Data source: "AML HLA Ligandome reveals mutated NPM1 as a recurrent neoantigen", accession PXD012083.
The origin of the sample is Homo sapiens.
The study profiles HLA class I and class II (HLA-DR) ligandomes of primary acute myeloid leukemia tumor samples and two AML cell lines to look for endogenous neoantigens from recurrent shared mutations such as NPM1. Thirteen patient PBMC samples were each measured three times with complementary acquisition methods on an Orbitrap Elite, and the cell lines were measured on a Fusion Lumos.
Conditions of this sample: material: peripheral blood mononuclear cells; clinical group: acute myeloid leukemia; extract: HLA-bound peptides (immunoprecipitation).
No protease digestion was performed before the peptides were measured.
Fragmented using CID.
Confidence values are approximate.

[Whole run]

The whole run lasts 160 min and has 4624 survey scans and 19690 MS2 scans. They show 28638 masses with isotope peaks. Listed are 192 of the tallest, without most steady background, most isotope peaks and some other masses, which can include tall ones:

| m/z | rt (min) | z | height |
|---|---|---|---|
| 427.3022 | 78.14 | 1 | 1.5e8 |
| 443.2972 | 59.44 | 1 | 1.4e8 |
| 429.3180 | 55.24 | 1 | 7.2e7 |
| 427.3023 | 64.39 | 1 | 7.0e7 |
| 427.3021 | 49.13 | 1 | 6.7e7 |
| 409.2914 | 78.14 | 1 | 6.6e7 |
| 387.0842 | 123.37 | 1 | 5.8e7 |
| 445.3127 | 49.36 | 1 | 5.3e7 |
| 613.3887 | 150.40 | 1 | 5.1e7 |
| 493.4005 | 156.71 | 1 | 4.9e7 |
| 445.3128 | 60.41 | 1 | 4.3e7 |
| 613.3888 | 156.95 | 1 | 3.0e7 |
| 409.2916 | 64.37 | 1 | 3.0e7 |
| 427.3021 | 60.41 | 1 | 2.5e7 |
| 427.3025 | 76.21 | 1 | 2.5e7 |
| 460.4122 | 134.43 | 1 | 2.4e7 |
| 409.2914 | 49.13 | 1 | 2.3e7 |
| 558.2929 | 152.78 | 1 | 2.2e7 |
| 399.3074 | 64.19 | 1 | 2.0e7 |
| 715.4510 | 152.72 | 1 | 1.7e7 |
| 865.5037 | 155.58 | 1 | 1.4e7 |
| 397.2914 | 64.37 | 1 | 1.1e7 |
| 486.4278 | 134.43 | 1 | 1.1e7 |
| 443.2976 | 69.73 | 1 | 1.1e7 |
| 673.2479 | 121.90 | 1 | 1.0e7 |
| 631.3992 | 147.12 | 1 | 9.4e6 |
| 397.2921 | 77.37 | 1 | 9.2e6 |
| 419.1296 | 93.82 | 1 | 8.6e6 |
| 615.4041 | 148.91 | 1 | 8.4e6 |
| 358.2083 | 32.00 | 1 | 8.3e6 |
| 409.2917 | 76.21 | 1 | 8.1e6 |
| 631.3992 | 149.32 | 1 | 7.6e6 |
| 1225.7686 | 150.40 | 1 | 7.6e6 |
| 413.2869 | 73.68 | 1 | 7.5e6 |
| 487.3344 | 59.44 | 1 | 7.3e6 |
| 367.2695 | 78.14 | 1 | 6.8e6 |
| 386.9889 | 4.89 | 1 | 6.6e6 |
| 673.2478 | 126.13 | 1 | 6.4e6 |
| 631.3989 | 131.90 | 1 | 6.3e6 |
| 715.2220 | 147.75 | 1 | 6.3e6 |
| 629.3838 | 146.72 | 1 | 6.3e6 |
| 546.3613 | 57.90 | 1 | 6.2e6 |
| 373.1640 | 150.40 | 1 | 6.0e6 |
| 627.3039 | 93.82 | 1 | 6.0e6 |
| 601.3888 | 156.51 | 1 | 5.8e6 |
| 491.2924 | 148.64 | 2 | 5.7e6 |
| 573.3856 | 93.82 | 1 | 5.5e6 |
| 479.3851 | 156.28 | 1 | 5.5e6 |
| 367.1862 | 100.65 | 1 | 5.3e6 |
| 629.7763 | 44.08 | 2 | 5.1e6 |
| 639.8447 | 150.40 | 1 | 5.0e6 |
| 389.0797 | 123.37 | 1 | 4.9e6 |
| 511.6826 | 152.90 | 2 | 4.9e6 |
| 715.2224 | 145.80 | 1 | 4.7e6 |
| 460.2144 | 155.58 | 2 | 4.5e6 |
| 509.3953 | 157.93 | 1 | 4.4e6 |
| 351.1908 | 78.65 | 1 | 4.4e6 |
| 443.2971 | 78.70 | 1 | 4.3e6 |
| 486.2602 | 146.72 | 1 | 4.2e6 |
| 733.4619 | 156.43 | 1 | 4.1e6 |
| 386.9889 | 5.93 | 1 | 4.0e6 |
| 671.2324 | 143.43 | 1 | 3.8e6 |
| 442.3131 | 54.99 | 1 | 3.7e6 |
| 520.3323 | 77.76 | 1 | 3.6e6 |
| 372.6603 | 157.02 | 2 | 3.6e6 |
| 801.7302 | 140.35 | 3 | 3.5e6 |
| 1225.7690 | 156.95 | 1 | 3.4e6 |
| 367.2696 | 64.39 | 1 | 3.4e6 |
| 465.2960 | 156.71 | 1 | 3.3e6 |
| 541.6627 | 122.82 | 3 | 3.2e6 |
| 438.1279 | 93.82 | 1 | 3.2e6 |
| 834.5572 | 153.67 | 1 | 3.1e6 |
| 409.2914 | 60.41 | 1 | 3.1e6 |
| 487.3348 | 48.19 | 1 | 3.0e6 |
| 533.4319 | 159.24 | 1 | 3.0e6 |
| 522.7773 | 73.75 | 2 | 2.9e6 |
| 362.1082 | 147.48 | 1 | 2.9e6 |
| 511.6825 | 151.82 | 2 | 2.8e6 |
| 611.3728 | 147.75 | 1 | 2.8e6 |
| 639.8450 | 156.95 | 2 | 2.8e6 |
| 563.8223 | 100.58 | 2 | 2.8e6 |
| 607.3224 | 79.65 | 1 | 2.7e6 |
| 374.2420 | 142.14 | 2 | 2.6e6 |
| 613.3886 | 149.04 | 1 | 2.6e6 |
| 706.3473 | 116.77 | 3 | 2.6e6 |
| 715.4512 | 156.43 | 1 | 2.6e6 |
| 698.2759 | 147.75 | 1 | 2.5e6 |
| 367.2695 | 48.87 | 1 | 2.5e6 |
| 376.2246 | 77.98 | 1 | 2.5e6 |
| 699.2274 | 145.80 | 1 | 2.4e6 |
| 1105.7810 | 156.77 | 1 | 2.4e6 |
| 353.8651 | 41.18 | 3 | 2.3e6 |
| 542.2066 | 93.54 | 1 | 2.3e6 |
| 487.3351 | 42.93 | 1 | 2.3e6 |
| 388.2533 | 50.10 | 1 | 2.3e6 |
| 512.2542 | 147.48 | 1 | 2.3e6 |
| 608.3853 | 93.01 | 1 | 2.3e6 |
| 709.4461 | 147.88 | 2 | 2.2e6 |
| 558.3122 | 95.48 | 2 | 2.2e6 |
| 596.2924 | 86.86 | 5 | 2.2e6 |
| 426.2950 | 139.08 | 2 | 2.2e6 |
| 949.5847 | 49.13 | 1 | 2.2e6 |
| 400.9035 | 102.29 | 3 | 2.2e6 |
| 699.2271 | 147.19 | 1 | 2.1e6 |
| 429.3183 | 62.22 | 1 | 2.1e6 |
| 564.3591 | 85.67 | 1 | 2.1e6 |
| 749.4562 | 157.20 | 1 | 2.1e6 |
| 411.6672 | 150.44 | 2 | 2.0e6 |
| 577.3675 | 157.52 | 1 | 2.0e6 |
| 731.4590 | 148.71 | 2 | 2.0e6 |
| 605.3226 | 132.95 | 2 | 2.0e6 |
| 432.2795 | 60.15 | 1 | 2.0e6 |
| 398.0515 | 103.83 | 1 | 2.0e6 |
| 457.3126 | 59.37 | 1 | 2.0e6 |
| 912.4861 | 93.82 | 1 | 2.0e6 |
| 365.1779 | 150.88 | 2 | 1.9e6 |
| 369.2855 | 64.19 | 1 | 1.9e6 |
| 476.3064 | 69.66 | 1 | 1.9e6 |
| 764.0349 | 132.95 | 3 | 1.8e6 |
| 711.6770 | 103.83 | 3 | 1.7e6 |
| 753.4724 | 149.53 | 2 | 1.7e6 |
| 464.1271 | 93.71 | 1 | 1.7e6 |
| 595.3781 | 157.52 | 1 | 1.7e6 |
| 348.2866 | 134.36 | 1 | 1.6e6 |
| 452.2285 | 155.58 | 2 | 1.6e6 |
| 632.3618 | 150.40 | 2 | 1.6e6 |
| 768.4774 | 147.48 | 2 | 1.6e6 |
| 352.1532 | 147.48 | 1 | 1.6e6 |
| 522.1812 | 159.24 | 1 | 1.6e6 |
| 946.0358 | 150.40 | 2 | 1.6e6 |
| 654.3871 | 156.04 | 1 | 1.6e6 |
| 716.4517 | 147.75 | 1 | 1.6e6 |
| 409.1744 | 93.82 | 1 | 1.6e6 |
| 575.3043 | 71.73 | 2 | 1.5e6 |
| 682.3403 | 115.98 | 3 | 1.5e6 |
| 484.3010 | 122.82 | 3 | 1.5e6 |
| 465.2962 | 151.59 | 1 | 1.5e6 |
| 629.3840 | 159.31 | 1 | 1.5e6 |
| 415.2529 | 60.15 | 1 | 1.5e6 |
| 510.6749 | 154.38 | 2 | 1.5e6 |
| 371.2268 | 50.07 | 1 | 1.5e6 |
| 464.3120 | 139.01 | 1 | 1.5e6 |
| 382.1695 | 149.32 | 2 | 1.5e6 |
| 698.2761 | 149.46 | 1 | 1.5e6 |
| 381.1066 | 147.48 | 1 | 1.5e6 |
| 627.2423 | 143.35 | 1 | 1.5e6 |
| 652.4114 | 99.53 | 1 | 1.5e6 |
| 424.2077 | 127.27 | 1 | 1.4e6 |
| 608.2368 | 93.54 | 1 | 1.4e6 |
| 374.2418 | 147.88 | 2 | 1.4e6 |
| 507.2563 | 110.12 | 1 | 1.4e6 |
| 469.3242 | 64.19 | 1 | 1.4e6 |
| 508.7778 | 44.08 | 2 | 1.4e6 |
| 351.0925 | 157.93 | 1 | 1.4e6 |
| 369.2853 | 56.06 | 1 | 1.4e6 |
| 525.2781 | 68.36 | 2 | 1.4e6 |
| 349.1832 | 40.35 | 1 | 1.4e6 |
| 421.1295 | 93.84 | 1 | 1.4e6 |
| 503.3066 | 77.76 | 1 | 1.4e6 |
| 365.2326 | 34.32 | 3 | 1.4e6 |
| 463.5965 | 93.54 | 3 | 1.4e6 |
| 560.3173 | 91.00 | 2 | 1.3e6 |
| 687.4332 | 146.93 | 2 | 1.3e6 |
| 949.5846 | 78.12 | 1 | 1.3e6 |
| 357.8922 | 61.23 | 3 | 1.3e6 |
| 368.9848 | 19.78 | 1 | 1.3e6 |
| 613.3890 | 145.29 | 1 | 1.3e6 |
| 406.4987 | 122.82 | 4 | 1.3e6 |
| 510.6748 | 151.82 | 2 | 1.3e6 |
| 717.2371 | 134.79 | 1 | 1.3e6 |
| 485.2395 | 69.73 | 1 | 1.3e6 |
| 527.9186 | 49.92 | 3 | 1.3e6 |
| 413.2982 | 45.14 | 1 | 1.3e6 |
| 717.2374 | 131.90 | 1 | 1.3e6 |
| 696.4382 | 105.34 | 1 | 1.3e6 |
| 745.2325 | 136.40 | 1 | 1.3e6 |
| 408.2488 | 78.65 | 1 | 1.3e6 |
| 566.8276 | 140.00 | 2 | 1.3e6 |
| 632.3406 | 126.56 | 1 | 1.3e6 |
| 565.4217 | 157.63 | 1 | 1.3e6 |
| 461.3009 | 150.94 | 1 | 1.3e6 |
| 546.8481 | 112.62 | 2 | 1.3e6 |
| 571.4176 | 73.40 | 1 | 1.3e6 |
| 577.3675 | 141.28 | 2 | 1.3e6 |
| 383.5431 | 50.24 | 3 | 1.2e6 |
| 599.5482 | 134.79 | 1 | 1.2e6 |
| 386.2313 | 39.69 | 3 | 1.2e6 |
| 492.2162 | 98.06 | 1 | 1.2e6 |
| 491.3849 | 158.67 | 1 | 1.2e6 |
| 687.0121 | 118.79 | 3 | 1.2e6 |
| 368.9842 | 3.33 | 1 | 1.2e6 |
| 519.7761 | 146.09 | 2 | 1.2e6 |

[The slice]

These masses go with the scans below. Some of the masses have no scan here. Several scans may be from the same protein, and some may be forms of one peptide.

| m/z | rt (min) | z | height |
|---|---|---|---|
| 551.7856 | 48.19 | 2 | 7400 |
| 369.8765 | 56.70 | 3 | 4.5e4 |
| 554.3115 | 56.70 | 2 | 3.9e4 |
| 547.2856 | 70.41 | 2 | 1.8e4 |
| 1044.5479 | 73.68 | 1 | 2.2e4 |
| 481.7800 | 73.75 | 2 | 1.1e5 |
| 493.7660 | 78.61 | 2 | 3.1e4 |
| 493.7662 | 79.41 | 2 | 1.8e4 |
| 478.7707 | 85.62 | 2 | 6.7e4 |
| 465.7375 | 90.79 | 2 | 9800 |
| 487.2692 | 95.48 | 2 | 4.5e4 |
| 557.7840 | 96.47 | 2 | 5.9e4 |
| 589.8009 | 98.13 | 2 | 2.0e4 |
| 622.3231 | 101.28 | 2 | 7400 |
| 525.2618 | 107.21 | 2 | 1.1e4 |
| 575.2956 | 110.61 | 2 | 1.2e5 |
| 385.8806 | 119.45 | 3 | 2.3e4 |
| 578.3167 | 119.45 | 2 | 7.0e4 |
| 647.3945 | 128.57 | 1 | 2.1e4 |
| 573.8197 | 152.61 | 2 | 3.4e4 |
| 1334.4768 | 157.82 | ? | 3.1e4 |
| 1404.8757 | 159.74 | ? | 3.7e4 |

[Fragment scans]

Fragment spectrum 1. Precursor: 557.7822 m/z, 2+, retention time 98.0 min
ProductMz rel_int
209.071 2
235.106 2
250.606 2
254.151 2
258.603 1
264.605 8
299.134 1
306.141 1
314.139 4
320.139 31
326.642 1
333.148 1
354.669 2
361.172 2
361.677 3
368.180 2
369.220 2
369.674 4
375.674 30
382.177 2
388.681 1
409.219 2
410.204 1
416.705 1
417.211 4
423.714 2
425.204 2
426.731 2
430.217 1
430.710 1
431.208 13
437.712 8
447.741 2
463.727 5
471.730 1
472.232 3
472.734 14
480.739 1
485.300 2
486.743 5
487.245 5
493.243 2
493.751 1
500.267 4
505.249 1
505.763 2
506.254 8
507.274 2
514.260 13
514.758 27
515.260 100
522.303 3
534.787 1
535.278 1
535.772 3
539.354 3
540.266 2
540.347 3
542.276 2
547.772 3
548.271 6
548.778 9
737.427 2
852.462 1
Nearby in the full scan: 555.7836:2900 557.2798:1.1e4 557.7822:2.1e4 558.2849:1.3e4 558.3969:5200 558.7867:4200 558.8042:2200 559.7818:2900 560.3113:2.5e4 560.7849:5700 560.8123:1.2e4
Peaks accounted for:
409.219	y3
522.303	y4
737.427	y6
369.220	y6²⁺
852.462	y7
426.731	y7²⁺
500.267	y8²⁺
388.681	b7-NH3²⁺
235.106	a2
548.778	precursor-H2O²⁺
First choice: DFDSKLSFR
Match confidence: probable
From: EF-hand domain-containing protein D2 (EFHD2, Q96C19)

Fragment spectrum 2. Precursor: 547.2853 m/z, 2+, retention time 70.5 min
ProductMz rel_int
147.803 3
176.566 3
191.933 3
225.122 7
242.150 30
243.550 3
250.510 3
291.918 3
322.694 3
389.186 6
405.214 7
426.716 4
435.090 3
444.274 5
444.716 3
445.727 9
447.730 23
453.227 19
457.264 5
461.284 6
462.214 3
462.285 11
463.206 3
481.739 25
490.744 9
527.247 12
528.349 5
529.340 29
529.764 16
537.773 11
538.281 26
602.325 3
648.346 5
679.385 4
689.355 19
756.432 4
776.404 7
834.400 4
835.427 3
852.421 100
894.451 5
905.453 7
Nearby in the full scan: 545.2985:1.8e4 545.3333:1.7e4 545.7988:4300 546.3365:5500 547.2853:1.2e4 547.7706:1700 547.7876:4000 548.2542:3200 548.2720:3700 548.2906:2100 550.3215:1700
Peaks accounted for:
602.325	y5
689.355	y6
852.421	y7
426.716	y7²⁺
490.744	y8²⁺
242.150	b2
405.214	b3
648.346	b5
776.404	b6
905.453	b7
453.227	b7²⁺
481.739	b8²⁺
225.122	b2-NH3
444.716	b7-NH3²⁺
538.281	precursor-H2O²⁺
First choice: LQYSRQEGL
Match confidence: confident
From: Cell cycle and apoptosis regulator protein 2 (CCAR2, Q8N163)

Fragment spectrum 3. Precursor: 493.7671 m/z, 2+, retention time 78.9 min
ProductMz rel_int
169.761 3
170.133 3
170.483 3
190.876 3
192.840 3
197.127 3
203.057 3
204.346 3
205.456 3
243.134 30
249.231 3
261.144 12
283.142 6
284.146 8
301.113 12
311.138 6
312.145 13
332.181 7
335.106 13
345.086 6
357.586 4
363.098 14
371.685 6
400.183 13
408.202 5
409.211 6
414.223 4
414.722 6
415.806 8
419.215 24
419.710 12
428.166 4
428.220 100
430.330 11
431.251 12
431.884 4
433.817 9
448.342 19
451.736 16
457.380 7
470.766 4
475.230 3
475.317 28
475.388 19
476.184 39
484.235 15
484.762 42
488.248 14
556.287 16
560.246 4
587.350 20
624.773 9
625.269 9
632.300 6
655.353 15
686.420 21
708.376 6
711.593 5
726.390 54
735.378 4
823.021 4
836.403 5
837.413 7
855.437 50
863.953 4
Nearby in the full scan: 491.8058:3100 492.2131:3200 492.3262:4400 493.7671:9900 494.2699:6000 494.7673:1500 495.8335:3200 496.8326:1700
Peaks accounted for:
261.144	y2
332.181	y3
431.251	y4
587.350	y5
686.420	y6
301.113	b3
400.183	b4
556.287	b5
655.353	b6
726.390	b7
855.437	b8
428.220	b8²⁺
243.134	y2-H2O
708.376	b7-H2O
837.413	b8-H2O
419.215	b8-H2O²⁺
419.710	b8-NH3²⁺
484.762	precursor-H2O²⁺
First choice: DGQVRVAEL
Match confidence: confident
From: DDB1- and CUL4-associated factor 8 (DCAF8, Q5TAQ9) (or a close relative)

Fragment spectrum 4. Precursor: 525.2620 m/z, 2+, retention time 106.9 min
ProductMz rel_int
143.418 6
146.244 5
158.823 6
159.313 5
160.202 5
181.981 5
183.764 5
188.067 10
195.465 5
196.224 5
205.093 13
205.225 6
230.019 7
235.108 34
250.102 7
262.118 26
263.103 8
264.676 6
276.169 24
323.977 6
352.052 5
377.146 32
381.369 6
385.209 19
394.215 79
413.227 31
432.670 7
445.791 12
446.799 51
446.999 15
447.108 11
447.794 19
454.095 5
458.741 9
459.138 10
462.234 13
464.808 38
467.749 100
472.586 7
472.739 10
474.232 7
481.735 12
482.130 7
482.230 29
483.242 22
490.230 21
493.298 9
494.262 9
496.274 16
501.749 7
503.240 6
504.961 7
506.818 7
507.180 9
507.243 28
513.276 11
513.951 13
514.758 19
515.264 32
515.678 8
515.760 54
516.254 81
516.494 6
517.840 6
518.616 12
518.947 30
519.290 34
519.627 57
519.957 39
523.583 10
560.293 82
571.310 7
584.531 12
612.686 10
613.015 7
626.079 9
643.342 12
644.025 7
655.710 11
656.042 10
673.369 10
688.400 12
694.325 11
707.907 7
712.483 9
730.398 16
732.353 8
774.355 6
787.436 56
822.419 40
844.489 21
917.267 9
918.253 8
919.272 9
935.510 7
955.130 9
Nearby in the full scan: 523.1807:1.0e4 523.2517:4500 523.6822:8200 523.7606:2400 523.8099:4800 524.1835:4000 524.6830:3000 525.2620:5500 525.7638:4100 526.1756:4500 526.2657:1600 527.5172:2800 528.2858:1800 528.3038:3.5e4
Peaks accounted for:
276.169	y2
413.227	y3
560.293	y4
673.369	y5
730.398	y6
394.215	y7²⁺
467.749	y8²⁺
263.103	b2
377.146	b4
490.230	b5
774.355	b7
385.209	y7-H2O²⁺
458.741	y8-H2O²⁺
235.108	a2
462.234	a5
516.254	precursor-H2O²⁺
262.118	internal-FGG
First choice: DFGGIFHTR
Match confidence: confident
From: Protease-associated domain-containing protein 1 (PRADC1, Q9BSG0)

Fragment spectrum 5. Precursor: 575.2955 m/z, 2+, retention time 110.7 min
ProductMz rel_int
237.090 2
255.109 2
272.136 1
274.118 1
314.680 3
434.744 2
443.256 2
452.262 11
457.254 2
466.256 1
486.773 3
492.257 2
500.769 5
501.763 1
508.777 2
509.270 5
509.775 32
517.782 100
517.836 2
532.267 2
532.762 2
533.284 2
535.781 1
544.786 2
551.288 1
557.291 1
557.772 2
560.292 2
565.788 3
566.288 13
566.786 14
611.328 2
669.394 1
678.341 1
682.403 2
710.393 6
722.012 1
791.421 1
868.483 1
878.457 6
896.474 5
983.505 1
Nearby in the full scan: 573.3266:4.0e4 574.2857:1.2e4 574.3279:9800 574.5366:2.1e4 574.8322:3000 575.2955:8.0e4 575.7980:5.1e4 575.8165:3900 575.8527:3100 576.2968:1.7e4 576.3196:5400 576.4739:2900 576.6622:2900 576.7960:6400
Peaks accounted for:
237.090	y2
678.341	y5
791.421	y6
878.457	y7
517.782	y8²⁺
272.136	b2
314.680	b5²⁺
457.254	b7²⁺
500.769	b8²⁺
508.777	y8-H2O²⁺
509.270	y8-NH3²⁺
255.109	b2-NH3
611.328	b5-NH3
710.393	b6-NH3
896.474	b7-NH3
983.505	b8-NH3
492.257	b8-NH3²⁺
566.288	precursor-H2O²⁺
566.786	precursor-NH3²⁺
274.118	internal-WS
First choice: DRSLRVWSM
Match confidence: confident
From: E3 ubiquitin-protein ligase TRAF7 (TRAF7, Q6Q0C0)

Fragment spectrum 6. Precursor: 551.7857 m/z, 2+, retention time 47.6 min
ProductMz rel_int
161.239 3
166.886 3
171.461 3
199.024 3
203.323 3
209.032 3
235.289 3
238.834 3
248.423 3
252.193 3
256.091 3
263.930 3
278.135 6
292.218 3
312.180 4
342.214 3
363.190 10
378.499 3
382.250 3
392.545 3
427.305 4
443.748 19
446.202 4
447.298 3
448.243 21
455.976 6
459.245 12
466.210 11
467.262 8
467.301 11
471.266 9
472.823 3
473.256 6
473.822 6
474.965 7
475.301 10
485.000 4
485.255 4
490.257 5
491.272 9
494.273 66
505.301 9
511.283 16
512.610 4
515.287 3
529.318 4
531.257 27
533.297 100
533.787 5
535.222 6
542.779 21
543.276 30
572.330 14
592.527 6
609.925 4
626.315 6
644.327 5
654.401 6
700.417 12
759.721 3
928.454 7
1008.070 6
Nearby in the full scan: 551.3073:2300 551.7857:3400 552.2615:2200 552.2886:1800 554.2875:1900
Peaks accounted for:
312.180	y2
459.245	y3
572.330	y4
700.417	y5
443.748	y7²⁺
494.273	y8²⁺
644.327	b6
928.454	b8
256.091	b3-H2O
626.315	b6-H2O
542.779	precursor-H2O²⁺
543.276	precursor-NH3²⁺
First choice: DTGEKLFHR
Match confidence: confident
From: CWF19-like protein 1 (CWF19L1, Q69YN2)

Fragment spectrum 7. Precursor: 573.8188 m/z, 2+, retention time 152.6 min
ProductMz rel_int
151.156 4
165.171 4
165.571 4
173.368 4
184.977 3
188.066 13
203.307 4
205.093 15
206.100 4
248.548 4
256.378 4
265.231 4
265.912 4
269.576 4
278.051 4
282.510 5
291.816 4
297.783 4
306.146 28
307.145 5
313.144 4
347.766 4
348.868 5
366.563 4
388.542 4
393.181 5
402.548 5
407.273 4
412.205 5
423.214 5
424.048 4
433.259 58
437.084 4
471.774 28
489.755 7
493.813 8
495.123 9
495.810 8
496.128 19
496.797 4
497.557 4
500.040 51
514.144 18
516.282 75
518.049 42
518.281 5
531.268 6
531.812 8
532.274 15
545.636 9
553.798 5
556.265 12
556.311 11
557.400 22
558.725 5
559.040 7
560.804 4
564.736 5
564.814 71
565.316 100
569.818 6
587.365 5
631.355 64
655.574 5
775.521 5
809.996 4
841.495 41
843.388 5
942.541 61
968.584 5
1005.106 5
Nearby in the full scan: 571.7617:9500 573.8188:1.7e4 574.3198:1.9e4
Peaks accounted for:
306.146	y2
516.282	y4
631.355	b5
841.495	b7
942.541	b8
471.774	b8²⁺
564.814	precursor-H2O²⁺
First choice: RVFDLPLTW
Match confidence: probable
From: Mitoguardin 1 (MIGA1, Q8NAN2)

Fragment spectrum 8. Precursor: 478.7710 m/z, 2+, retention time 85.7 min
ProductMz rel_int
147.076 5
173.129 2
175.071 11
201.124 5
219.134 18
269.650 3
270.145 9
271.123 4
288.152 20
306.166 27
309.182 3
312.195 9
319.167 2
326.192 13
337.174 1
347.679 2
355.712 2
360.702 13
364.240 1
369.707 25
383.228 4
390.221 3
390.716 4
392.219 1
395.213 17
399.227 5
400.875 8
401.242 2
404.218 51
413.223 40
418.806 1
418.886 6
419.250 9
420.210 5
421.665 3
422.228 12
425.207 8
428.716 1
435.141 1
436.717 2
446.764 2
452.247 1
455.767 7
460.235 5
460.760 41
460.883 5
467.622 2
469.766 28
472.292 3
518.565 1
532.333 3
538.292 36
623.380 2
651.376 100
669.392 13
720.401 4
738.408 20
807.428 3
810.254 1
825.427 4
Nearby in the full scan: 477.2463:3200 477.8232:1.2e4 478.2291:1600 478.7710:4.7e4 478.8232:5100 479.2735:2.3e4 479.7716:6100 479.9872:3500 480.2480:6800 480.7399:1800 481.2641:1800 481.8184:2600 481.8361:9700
Peaks accounted for:
219.134	y2
306.166	y3
419.250	y4
532.333	y5
669.392	y6
288.152	b2
425.207	b3
538.292	b4
269.650	b4²⁺
651.376	b5
326.192	b5²⁺
738.408	b6
369.707	b6²⁺
413.223	b7²⁺
201.124	y2-H2O
401.242	y4-H2O
271.123	b2-NH3
720.401	b6-H2O
360.702	b6-H2O²⁺
807.428	b7-H2O
404.218	b7-H2O²⁺
623.380	a5
469.766	precursor-H2O²⁺
147.076	internal-SS-CO
175.071	internal-SS
First choice: MRHLISSL
Match confidence: confident
From: E3 ubiquitin-protein ligase BRE1A (RNF20, Q5VTR2) (or a close relative)

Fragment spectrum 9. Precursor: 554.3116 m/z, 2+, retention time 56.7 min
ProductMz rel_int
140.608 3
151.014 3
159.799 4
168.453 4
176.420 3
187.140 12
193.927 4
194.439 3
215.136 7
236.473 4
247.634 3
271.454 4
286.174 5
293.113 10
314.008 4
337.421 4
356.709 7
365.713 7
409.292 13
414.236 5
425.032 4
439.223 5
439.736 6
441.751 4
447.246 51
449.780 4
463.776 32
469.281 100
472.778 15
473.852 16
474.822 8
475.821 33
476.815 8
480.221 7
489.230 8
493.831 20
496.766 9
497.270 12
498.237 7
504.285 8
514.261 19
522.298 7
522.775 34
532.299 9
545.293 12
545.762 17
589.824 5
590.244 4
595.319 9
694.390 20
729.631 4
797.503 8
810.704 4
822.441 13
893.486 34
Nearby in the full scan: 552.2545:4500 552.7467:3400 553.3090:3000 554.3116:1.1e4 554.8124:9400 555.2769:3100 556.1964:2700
Peaks accounted for:
439.223	y3
595.319	y4
694.390	y5
822.441	y6
893.486	y7
447.246	y7²⁺
215.136	b2
286.174	b3
414.236	b4
797.503	b7
463.776	b8²⁺
293.113	y2-H2O
First choice: TLAQVRKEY
Match confidence: confident
From: E3 ubiquitin-protein ligase BRE1A (RNF20, Q5VTR2) (or a close relative)

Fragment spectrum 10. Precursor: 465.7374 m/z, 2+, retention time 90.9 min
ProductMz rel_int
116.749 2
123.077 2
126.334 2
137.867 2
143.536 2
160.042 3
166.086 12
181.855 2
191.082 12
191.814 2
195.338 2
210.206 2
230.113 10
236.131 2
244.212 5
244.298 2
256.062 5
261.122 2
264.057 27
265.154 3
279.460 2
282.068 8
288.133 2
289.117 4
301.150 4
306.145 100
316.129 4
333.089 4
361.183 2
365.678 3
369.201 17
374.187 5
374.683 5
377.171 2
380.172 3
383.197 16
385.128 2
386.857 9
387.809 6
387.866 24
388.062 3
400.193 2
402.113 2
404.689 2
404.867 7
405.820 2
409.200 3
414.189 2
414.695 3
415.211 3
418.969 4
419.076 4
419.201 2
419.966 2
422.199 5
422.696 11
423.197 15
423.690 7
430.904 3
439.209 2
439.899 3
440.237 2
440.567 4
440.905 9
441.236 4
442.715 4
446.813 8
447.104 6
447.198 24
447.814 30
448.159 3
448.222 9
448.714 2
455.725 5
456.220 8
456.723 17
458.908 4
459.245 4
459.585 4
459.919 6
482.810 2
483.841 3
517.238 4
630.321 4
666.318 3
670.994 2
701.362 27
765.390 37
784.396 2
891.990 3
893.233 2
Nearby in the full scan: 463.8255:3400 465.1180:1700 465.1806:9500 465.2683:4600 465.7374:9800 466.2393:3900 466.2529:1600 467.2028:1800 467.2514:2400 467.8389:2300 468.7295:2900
Peaks accounted for:
166.086	y1
265.154	y2
517.238	y4
630.321	y5
701.362	y6
415.211	y7²⁺
230.113	b2
301.150	b3
666.318	b6
765.390	b7
383.197	b7²⁺
374.187	b7-H2O²⁺
374.683	b7-NH3²⁺
First choice: TQAIHDVF
Match confidence: confident
From: Actin-histidine N-methyltransferase (SETD3, Q86TU7)

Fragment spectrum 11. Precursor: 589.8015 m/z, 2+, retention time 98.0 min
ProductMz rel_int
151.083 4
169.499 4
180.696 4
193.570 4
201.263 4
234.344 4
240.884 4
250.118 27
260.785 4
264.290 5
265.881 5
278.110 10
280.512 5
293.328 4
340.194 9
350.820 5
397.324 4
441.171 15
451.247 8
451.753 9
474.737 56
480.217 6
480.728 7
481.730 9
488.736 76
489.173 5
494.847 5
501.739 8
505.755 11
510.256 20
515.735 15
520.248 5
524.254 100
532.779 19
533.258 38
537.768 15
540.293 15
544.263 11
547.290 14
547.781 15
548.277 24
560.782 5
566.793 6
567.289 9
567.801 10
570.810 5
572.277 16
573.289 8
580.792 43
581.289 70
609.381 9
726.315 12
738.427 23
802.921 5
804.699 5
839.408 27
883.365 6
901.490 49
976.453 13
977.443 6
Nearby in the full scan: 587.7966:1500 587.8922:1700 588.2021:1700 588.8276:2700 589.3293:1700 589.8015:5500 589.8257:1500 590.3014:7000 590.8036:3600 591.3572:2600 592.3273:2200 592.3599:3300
Peaks accounted for:
340.194	y3
609.381	y5
738.427	y6
901.490	y7
451.247	y7²⁺
532.779	y8²⁺
278.110	b2
441.171	b3
726.315	b5
839.408	b6
976.453	b7
488.736	b7²⁺
524.254	b8²⁺
480.217	b7-NH3²⁺
515.735	b8-NH3²⁺
250.118	a2
580.792	precursor-H2O²⁺
581.289	precursor-NH3²⁺
First choice: NYYERIHAL
Match confidence: confident
From: SLAM family member 5 (CD84, Q9UIB8)

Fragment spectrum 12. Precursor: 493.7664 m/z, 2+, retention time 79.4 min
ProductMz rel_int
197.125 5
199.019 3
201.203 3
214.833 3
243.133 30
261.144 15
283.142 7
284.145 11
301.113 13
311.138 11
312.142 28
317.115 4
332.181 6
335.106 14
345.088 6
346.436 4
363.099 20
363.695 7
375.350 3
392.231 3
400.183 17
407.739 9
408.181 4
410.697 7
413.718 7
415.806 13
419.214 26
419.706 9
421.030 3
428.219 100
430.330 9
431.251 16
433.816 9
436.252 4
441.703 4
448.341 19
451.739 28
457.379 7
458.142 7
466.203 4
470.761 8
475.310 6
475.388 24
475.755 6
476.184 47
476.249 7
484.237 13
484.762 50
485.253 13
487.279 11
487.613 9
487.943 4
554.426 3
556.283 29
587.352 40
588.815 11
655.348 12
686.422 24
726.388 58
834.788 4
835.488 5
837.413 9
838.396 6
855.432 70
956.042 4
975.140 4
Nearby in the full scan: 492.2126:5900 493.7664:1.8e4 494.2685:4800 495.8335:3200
The same precursor as scan 3. Shared peaks include scan 3's b7, b8, b8²⁺, y2, y3, y4, y5 and y6.
Peaks accounted for:
261.144	y2
332.181	y3
431.251	y4
587.352	y5
686.422	y6
407.739	y7²⁺
436.252	y8²⁺
301.113	b3
400.183	b4
556.283	b5
655.348	b6
726.388	b7
363.695	b7²⁺
855.432	b8
428.219	b8²⁺
243.133	y2-H2O
837.413	b8-H2O
838.396	b8-NH3
419.214	b8-H2O²⁺
419.706	b8-NH3²⁺
484.762	precursor-H2O²⁺
485.253	precursor-NH3²⁺
First choice: DGQVRVAEL
Match confidence: confident
From: DDB1- and CUL4-associated factor 8 (DCAF8, Q5TAQ9) (or a close relative)

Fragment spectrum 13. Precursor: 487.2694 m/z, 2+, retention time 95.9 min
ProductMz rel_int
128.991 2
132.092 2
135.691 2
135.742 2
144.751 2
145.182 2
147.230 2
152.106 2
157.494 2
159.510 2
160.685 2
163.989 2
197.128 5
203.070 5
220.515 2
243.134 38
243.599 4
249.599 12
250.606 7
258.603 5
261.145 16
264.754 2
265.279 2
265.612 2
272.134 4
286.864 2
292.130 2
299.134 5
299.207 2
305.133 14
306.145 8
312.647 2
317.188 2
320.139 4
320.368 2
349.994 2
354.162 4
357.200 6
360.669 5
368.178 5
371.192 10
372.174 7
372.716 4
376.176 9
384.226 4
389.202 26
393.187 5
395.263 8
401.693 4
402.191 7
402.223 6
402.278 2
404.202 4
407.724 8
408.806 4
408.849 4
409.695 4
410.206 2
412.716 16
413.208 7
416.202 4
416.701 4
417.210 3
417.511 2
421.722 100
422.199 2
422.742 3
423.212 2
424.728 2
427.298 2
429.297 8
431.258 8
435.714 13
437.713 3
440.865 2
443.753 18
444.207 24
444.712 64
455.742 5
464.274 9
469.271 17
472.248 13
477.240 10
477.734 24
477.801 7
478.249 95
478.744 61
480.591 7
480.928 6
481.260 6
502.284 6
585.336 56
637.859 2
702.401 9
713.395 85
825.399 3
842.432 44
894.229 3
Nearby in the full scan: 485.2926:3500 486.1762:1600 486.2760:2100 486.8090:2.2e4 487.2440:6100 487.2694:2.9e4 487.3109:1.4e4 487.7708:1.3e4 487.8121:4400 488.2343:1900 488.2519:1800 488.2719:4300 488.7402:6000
Peaks accounted for:
261.145	y2
389.202	y3
502.284	y4
702.401	y6
272.134	b2
472.248	b4
585.336	b5
713.395	b6
357.200	b6²⁺
842.432	b7
421.722	b7²⁺
243.134	y2-H2O
371.192	y3-H2O
372.174	y3-NH3
825.399	b7-NH3
412.716	b7-H2O²⁺
413.208	b7-NH3²⁺
First choice: DRVTIQEL
Match confidence: probable
From: Beclin-1 (BECN1, Q14457)

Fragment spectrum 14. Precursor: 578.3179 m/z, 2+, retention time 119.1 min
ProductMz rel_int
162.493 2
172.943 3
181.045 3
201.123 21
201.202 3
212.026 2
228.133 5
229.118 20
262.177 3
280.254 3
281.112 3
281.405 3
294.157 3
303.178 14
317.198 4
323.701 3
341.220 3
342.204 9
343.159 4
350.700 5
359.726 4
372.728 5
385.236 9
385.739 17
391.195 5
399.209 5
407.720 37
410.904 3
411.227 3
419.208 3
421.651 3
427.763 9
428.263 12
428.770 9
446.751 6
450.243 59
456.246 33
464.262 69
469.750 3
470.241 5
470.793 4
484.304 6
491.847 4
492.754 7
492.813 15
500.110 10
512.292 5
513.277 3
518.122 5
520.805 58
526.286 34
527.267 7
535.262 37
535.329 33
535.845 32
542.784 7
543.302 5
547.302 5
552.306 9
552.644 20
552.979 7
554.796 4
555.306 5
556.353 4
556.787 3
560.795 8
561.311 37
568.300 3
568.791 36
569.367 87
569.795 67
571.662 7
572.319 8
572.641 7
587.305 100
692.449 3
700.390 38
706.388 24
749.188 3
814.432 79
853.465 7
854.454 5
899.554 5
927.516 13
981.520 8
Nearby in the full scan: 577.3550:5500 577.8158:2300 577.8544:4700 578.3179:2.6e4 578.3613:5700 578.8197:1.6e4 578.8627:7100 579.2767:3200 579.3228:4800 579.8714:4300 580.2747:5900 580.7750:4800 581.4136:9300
Peaks accounted for:
303.178	y2
450.243	y3
587.305	y4
294.157	y4²⁺
700.390	y5
350.700	y5²⁺
814.432	y6
407.720	y6²⁺
927.516	y7
464.262	y7²⁺
520.805	y8²⁺
229.118	b2
342.204	b3
456.246	b4
706.388	b6
853.465	b7
981.520	b8
399.209	y6-NH3²⁺
512.292	y8-NH3²⁺
552.306	b5-NH3
201.123	a2
228.133	internal-IN
341.220	internal-LIN
First choice: DLINIHFQR
Match confidence: confident
From: N-myc-interactor (NMI, Q13287)

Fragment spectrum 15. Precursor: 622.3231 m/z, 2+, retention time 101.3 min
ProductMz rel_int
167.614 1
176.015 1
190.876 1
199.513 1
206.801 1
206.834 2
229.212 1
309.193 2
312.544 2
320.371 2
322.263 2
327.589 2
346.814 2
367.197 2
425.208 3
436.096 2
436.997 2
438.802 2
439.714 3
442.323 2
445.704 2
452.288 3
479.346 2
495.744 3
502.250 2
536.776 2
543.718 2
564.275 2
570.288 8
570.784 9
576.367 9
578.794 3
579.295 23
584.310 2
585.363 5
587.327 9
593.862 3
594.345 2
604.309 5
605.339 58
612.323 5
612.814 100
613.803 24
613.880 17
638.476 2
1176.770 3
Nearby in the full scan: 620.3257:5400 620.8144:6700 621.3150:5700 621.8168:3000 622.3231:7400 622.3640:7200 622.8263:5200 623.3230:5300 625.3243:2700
Peaks accounted for: no ion series assigned
First choice: unknown

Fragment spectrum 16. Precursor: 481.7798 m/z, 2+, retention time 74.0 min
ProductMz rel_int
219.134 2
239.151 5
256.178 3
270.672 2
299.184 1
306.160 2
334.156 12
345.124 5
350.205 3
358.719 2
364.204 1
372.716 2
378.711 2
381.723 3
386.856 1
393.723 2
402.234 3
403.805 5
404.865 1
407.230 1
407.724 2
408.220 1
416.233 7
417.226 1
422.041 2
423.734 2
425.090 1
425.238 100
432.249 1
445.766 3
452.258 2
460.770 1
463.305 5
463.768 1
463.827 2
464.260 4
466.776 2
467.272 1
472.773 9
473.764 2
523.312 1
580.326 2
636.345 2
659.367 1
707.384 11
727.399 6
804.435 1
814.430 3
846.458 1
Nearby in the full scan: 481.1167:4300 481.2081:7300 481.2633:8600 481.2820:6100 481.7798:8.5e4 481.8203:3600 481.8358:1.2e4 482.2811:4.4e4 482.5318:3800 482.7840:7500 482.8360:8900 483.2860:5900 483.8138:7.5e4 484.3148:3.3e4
Peaks accounted for:
219.134	y2
636.345	y6
707.384	y7
432.249	y8²⁺
256.178	b2
270.672	b5²⁺
299.184	b6²⁺
372.716	b7²⁺
416.233	b8²⁺
846.458	y8-NH3
423.734	y8-NH3²⁺
239.151	b2-NH3
523.312	b5-NH3
580.326	b6-NH3
727.399	b7-NH3
364.204	b7-NH3²⁺
814.430	b8-NH3
407.230	b8-H2O²⁺
407.724	b8-NH3²⁺
472.773	precursor-H2O²⁺
First choice: VRAGRGFSL
Match confidence: confident
From: Large ribosomal subunit protein eL13 (RPL13, P26373)

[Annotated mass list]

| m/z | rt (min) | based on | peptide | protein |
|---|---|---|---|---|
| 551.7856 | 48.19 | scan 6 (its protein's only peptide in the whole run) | DTGEKLFHR | CWF19L1 (rests on one peptide) |
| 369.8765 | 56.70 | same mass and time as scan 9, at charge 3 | TLAQVRKEY | RNF20 (or a close relative) |
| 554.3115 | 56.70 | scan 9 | TLAQVRKEY | RNF20 (or a close relative) |
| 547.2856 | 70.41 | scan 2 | LQYSRQEGL | CCAR2 |
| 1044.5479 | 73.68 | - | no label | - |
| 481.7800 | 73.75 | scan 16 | VRAGRGFSL | RPL13 |
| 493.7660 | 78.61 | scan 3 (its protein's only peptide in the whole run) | DGQVRVAEL | DCAF8 (or a close relative) (rests on one peptide) |
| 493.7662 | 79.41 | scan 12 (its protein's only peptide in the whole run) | DGQVRVAEL | DCAF8 (or a close relative) (rests on one peptide) |
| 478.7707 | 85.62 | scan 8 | MRHLISSL | RNF20 (or a close relative) |
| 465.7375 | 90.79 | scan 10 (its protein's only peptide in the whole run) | TQAIHDVF | SETD3 (rests on one peptide) |
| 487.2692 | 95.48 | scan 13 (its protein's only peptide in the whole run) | DRVTIQEL | BECN1 (rests on one peptide) |
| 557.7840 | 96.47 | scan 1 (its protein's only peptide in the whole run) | DFDSKLSFR | EFHD2 (rests on one peptide) |
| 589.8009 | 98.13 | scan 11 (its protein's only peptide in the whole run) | NYYERIHAL | CD84 (rests on one peptide) |
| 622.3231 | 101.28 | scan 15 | no label | - |
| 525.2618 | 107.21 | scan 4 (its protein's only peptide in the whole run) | DFGGIFHTR | PRADC1 (rests on one peptide) |
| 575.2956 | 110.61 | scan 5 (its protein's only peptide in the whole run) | DRSLRVWSM | TRAF7 (rests on one peptide) |
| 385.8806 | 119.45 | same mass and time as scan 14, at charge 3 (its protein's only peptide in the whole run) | DLINIHFQR | NMI (rests on one peptide) |
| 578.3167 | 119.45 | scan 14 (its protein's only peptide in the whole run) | DLINIHFQR | NMI (rests on one peptide) |
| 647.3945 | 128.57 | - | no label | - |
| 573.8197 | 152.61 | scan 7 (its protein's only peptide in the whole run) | RVFDLPLTW | MIGA1 (rests on one peptide) |
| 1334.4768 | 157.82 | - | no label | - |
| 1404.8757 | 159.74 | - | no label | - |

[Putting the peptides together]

- Scans 8 and 9: 2 peptides of E3 ubiquitin-protein ligase BRE1A (RNF20, Q5VTR2). These scans cover residues 444-452 and 476-483 of its 975 residues. Each could also come from a close relative.